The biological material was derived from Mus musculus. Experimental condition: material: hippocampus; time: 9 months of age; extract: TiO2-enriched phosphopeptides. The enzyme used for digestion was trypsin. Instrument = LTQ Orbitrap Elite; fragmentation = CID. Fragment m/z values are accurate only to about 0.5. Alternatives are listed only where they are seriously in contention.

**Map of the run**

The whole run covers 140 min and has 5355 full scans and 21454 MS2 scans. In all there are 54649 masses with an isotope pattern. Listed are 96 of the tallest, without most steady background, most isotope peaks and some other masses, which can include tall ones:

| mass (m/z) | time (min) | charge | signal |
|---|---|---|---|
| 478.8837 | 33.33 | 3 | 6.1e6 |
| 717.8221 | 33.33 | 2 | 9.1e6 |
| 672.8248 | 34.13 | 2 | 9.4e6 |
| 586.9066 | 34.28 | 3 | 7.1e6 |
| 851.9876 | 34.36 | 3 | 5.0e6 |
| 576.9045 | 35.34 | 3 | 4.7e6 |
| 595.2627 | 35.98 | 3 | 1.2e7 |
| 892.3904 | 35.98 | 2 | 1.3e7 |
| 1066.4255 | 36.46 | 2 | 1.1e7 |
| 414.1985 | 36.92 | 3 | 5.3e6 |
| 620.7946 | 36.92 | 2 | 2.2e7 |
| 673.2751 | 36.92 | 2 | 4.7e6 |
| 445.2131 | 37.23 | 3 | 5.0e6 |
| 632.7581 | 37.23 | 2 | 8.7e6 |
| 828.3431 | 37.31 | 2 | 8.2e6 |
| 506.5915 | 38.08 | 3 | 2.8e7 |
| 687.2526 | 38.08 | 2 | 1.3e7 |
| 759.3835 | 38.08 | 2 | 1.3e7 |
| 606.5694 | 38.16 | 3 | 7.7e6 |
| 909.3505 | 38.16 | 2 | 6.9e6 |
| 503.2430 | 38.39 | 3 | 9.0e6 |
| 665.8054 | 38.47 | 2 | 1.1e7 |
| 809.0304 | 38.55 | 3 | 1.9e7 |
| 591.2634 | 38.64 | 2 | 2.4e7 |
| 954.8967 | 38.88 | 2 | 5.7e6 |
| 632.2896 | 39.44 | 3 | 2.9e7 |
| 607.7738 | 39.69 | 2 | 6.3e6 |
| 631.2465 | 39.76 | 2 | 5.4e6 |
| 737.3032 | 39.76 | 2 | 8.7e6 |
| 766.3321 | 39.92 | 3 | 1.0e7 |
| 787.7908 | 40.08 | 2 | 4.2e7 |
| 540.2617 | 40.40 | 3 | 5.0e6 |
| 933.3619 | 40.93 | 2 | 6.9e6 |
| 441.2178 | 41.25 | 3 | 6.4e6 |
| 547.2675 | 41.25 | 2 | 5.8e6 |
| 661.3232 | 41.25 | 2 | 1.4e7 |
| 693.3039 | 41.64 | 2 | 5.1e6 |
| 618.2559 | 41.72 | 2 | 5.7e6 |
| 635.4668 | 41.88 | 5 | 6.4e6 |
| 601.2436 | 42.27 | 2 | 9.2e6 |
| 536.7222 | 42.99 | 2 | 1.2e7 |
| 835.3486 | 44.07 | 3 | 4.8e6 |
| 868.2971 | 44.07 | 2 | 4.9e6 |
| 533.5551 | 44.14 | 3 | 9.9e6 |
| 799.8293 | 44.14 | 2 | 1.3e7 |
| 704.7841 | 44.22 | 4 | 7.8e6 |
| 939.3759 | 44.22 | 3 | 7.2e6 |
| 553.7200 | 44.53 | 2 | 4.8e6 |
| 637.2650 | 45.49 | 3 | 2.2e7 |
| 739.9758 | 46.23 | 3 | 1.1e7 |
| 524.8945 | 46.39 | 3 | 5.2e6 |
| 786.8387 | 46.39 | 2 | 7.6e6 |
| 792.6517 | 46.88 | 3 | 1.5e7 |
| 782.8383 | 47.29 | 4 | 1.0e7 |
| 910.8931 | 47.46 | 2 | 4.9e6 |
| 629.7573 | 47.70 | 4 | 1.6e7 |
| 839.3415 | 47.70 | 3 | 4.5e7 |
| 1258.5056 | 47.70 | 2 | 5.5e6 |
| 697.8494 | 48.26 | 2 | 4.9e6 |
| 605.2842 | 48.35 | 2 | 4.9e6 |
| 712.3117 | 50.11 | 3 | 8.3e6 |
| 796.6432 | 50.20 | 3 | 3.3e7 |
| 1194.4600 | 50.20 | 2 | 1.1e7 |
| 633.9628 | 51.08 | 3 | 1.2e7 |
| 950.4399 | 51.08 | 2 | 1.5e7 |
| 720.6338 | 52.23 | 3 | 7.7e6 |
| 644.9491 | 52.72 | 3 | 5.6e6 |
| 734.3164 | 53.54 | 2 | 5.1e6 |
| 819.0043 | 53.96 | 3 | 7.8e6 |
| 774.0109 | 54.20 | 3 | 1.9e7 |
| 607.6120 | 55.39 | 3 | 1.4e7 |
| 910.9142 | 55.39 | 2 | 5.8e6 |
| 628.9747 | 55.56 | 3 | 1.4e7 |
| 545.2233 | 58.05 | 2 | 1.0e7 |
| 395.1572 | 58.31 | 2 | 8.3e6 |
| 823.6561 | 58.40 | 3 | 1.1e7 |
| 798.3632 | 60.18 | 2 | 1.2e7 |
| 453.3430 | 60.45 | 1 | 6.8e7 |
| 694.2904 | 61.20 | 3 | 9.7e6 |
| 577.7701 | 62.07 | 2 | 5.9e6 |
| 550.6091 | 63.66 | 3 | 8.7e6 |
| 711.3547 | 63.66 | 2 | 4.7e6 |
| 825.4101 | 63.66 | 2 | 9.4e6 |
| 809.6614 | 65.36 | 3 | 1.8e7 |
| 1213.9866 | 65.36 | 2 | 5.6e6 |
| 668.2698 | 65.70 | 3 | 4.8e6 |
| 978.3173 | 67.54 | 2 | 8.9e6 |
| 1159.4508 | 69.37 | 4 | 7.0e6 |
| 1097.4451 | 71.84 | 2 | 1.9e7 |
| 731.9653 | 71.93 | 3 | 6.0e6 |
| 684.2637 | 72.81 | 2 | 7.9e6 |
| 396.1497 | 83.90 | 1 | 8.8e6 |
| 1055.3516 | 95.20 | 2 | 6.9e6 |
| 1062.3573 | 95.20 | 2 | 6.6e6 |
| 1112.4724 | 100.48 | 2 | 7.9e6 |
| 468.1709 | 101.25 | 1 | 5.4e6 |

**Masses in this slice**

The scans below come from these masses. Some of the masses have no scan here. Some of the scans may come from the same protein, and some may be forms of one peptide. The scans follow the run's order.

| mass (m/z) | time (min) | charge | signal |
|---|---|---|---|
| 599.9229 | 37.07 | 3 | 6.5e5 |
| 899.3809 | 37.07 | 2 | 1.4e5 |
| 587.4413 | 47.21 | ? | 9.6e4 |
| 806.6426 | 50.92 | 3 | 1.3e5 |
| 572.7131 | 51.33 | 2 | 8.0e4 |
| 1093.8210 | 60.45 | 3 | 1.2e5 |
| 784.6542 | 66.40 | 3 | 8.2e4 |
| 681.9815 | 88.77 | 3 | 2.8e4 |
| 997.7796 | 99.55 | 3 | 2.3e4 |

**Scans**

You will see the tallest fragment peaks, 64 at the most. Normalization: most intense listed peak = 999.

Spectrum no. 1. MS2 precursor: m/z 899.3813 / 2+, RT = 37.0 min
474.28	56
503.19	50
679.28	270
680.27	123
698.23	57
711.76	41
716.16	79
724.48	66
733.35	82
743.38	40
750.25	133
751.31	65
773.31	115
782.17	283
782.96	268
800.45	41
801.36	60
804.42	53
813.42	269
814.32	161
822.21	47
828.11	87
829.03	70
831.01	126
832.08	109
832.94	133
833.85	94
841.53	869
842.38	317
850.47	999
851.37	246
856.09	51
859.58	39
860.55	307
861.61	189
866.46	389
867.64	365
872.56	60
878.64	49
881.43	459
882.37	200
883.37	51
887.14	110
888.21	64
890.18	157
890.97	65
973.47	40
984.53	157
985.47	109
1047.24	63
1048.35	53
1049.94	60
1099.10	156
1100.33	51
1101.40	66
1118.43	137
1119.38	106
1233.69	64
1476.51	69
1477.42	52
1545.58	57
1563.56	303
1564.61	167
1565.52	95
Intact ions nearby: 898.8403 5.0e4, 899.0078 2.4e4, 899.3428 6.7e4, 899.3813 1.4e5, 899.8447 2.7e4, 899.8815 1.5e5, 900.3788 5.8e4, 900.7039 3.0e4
What each peak is: y4 (474.28) | y7 (743.38) | y8 (800.45) | y10 (984.53) | y14 (1476.51) | y15 (1563.56) | y16++ (831.01) | y15-H2O (1545.58) | y15-H3PO4++ (733.35) | y15-H2O++ (773.31) | b7-H3PO4 (716.16) | b8-H3PO4 (813.42) | prec-H3PO4++ (850.47) | prec-H2O++ (890.18) | y10 iso1 (985.47) | y14 iso1 (1477.42) | y15 iso1 (1564.61)
What it could be:
#1 HPSHSTS[Phospho]PSGPGDEVAR | toss-up, 50%
#2 HPSHS[Phospho]TSPSGPGDEVAR | long shot, 30%
#3 HPSHST[Phospho]SPSGPGDEVAR | long shot, 5%
#4 HPS[Phospho]HSTSPSGPGDEVAR | long shot, 5%
Positional isomers that this scan does not fully resolve.

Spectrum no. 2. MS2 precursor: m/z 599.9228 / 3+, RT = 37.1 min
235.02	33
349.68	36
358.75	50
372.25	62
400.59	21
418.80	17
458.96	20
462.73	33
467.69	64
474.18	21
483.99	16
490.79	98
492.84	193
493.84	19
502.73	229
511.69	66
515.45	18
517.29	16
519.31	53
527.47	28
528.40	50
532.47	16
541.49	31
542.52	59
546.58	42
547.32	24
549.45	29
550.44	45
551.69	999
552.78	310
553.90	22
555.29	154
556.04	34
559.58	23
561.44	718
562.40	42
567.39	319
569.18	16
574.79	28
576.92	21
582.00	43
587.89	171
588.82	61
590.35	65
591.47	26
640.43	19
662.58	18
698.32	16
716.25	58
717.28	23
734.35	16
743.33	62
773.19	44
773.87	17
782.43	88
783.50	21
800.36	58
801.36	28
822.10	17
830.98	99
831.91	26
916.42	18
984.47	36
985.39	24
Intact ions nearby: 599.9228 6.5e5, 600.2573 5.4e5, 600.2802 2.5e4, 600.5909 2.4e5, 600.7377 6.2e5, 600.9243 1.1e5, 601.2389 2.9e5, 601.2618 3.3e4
What each peak is: y4 (474.18) | y7 (743.33) | y8 (800.36) | y10 (984.47) | y10++ (492.84) | y15++ (782.43) | y16++ (830.98) | b2 (235.02) | b7-H3PO4 (716.25) | b7-H3PO4++ (358.75) | b9-H2O++ (490.79) | prec-H3PO4+++ (567.39) | b7-H3PO4 iso1 (717.28) | y8 iso1 (801.36) | y10 iso1 (985.39)
What it could be:
#1 HPSHSTS[Phospho]PSGPGDEVAR | toss-up, 60%
#2 HPSHS[Phospho]TSPSGPGDEVAR | long shot, 20%
#3 HPS[Phospho]HSTSPSGPGDEVAR | long shot, 10%
#4 HPSHST[Phospho]SPSGPGDEVAR | long shot, 10%
Positional isomers that this scan does not fully resolve.

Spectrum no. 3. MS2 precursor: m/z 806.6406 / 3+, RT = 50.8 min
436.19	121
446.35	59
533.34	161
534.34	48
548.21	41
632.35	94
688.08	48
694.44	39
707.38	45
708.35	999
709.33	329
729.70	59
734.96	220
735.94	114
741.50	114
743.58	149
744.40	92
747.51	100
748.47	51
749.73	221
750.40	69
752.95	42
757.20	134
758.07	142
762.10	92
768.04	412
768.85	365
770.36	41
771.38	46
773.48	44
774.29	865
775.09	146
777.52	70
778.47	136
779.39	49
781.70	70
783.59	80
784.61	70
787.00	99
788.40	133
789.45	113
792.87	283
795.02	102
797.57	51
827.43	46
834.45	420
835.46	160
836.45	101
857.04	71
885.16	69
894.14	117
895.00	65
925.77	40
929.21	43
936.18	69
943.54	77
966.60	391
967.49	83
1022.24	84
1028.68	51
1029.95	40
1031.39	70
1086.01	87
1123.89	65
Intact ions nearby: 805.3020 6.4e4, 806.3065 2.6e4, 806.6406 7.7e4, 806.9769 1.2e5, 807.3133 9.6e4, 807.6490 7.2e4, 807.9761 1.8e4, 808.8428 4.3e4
What each peak is: y4 (446.35) | y5 (533.34) | y6 (632.35) | y7 (747.51) | y8 (834.45) | y14++ (752.95) | y19++ (1028.68) | y20++ (1086.01) | b5 (548.21) | b14++ (792.87) | b17++ (943.54) | b19++ (1022.24) | y15-H3PO4++ (768.04) | b13-H3PO4++ (694.44) | b20-H3PO4++ (1029.95) | b16++ or b17-H3PO4++ (894.14) | prec-H3PO4+++ (774.29) | y5 iso1 (534.34) | y7 iso1 (748.47) | y8 iso1 (835.46)
What it could be:
#1 SC[Carbamidomethyl]DNAS[Phospho]AKSSDS[Phospho]DVSDVSAISR | long shot, 35%
#2 SC[Carbamidomethyl]DNAS[Phospho]AKSS[Phospho]DSDVSDVSAISR | long shot, 30%
#3 SC[Carbamidomethyl]DNAS[Phospho]AKS[Phospho]SDSDVSDVSAISR | long shot, 15%
Positional isomers that this scan does not fully resolve.

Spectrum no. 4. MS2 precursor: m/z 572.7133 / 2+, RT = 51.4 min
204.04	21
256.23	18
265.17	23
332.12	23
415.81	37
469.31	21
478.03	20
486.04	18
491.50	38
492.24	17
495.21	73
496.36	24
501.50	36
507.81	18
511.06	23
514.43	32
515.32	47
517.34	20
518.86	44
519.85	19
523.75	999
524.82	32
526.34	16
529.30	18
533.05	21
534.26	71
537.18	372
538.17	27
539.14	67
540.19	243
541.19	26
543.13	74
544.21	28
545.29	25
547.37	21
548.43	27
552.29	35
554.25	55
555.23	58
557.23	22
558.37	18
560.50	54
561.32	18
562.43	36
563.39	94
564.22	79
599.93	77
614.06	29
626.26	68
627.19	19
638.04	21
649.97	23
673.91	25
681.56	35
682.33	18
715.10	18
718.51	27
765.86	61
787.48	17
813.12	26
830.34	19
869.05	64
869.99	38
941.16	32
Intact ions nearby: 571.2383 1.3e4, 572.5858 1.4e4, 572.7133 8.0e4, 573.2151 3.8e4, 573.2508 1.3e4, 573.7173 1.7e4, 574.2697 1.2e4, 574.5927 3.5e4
What each peak is: y2 (204.04) | y3 (332.12) | y4 (495.21) | y5 (626.26) | b6 (813.12) | b7 (941.16) | b5-H3PO4 (552.29) | b6-H3PO4 (715.10) | prec-H3PO4++ (523.75) | prec-H2O++ (563.39) | y4 iso1 (496.36) | y5 iso1 (627.19)
What it could be:
#1 M[Oxidation]S[Phospho]GFMYQGK | near certain, 98%

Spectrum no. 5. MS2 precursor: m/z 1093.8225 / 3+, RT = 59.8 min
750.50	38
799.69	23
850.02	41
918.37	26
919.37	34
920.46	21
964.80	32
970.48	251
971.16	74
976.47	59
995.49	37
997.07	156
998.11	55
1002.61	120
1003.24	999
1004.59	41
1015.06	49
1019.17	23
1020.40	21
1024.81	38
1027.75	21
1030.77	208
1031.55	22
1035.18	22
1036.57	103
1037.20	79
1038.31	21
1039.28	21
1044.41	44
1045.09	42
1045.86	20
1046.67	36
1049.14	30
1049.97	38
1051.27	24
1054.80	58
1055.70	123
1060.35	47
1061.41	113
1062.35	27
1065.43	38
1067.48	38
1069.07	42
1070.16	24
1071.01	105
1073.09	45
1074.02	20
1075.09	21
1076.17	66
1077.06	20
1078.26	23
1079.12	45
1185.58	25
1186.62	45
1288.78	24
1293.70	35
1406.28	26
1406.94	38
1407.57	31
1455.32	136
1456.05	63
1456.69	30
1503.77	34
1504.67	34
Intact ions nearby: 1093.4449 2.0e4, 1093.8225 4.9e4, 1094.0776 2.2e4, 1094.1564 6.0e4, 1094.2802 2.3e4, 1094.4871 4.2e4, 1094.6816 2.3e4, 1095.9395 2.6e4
What each peak is: y14++ (850.02) | y20++ (1186.62) | y22++ (1293.70) | y25++ (1455.32) | y26+++ (1003.24) | y27+++ (1036.57) | prec-H3PO4+++ (1061.41)
What it could be:
#1 GDTPPPETITDTNLETPSDTERQDQS[Phospho]VQK | long shot, 30%
#2 GDTPPPETITDTNLETPS[Phospho]DTERQDQSVQK | long shot, 25%
#3 GDTPPPETITDTNLET[Phospho]PSDTERQDQSVQK | long shot, 25%
#4 GDTPPPETITDTNLETPSDT[Phospho]ERQDQSVQK | long shot, 10%
Positional isomers that this scan does not fully resolve.

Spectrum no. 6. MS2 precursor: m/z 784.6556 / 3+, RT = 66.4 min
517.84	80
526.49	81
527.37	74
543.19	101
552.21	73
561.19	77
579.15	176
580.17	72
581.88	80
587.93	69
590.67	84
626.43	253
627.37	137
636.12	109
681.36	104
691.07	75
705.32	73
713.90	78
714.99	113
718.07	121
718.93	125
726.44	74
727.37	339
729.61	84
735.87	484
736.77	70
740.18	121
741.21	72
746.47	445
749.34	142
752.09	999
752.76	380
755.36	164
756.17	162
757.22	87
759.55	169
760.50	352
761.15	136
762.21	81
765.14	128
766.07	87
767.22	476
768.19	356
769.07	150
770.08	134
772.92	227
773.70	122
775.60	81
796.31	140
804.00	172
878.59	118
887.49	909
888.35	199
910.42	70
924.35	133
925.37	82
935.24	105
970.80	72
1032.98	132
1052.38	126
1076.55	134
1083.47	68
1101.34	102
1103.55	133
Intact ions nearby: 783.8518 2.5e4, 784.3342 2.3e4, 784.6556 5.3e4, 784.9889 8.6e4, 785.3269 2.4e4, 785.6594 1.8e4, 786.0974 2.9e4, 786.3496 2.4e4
What each peak is: y4 (552.21) | y5 (681.36) | y6 (796.31) | y7 (924.35) | y8 (1052.38) | y10++ (626.43) | y11++ (691.07) | y12++ (755.36) | y13++ (804.00) | y14++ (887.49) | y17++ (1032.98) | y18++ (1076.55) | b6 (579.15) | b10 (1101.34) | b13++ (714.99) | b19++ (1103.55) | b6-H2O (561.19) | b10-H2O (1083.47) | b7 or y12-H2O++ (746.47) | prec-H3PO4+++ (752.09) | b6 iso1 (580.17) | y7 iso1 (925.37)
What it could be:
#1 SLSSGFS[Phospho]PEEAQQQDEEFEK | very likely, 95%

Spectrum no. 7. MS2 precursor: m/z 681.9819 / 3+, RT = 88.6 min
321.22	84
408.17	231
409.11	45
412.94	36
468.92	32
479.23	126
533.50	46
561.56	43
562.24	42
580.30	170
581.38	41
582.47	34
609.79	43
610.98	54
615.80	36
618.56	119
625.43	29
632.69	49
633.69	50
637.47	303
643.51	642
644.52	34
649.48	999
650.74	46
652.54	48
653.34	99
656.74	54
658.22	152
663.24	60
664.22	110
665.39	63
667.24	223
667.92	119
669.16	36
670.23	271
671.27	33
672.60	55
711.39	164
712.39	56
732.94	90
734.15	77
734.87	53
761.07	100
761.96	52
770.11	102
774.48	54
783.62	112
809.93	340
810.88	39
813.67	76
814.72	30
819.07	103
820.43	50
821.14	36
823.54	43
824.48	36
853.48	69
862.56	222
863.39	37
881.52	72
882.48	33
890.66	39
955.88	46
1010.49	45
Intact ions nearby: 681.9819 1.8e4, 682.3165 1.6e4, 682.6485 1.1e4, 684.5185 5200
What each peak is: y3 (321.22) | y5 (479.23) | y6 (580.30) | y7 (711.39) | y10 (1010.49) | y15++ (809.93) | b13++ (667.24) | b14++ (732.94) | b15++ (783.62) | b16++ (819.07) | b17++ (862.56) | y13-H3PO4++ (653.34) | y15-H3PO4++ (761.07) | b13-H3PO4++ (618.56) | b13-H2O++ (658.22) | b16-H3PO4++ (770.11) | y4 or b5-H2O (408.17) | prec-H3PO4+++ (649.48) | y6 iso1 (581.38) | y7 iso1 (712.39)
What it could be:
#1 SPPSGSQS[Phospho]LLEGIMTASSSK | toss-up, 45%
#2 S[Phospho]PPSGSQSLLEGIMTASSSK | long shot, 35%
#3 SPPSGS[Phospho]QSLLEGIMTASSSK | long shot, 15%
Positional isomers that this scan does not fully resolve.

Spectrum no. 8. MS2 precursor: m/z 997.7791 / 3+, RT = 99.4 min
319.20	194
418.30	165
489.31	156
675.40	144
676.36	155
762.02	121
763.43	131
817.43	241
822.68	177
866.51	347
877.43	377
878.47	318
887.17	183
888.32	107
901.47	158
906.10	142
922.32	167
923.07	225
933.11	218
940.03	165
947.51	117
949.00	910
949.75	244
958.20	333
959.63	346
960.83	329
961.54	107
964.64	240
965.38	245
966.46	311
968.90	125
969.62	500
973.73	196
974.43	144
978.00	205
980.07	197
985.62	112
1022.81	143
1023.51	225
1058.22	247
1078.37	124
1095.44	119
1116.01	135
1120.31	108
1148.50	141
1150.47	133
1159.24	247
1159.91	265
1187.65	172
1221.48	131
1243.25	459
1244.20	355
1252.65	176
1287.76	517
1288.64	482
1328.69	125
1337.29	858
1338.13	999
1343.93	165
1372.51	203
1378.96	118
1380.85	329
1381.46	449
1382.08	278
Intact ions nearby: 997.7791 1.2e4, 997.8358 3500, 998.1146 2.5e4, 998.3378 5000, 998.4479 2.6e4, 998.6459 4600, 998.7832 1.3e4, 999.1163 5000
What each peak is: y3 (319.20) | y4 (418.30) | y5 (489.31) | y6 (675.40) | y8 (877.43) | y11 (1148.50) | b13 (1372.51) | b16++ (822.68) | b17++ (887.17) | b18++ (922.32) | b19++ (958.20) | b20++ (1022.81) | b21++ (1058.22) | b23++ (1159.24) | b25++ (1287.76) | b26++ (1337.29) | b27++ (1380.85) | b7-H3PO4 (676.36) | b9-H2O (966.46) | b12-H3PO4 (1187.65) | b19-H2O++ (949.00) | b20-H3PO4++ (973.73) | b24-H2O++ (1243.25) | prec-H3PO4+++ (965.38)
What it could be:
#1 LDSPPPS[Phospho]PITEASEAAEAAEADSWAVSGR | toss-up, 45%
#2 LDS[Phospho]PPPSPITEASEAAEAAEADSWAVSGR | toss-up, 40%
Positional isomers that this scan does not fully resolve.

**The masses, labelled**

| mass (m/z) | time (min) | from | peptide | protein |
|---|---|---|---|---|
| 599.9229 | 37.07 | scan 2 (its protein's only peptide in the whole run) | HPSHSTS[Phospho]PSGPGDEVAR (site uncertain) | Arfip2 (rests on one peptide) |
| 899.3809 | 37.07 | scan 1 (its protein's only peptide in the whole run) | HPSHSTS[Phospho]PSGPGDEVAR (site uncertain) | Arfip2 (rests on one peptide) |
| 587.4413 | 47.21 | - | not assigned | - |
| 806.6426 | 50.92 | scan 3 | SC[Carbamidomethyl]DNAS[Phospho]AKSSDS[Phospho]DVSDVSAISR (only a guess) | Rims1, if the peptide is right |
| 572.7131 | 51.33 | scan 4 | M[Oxidation]S[Phospho]GFMYQGK | Arhgef6 |
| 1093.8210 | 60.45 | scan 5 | GDTPPPETITDTNLETPSDTERQDQS[Phospho]VQK (site uncertain) | Cracdl |
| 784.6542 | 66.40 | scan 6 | SLSSGFS[Phospho]PEEAQQQDEEFEK | Tnks1bp1 |
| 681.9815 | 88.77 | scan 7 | SPPSGSQS[Phospho]LLEGIMTASSSK (site uncertain) | Tnks1bp1 |
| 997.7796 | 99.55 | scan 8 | LDSPPPS[Phospho]PITEASEAAEAAEADSWAVSGR (site uncertain) | Tnks1bp1 |

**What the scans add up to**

- Scans 6, 7 and 8: 3 peptides of 182 kDa tankyrase-1-binding protein (Tnks1bp1, P58871). These scans cover residues 494-522, 974-993 and 1437-1456 of its 1720 residues.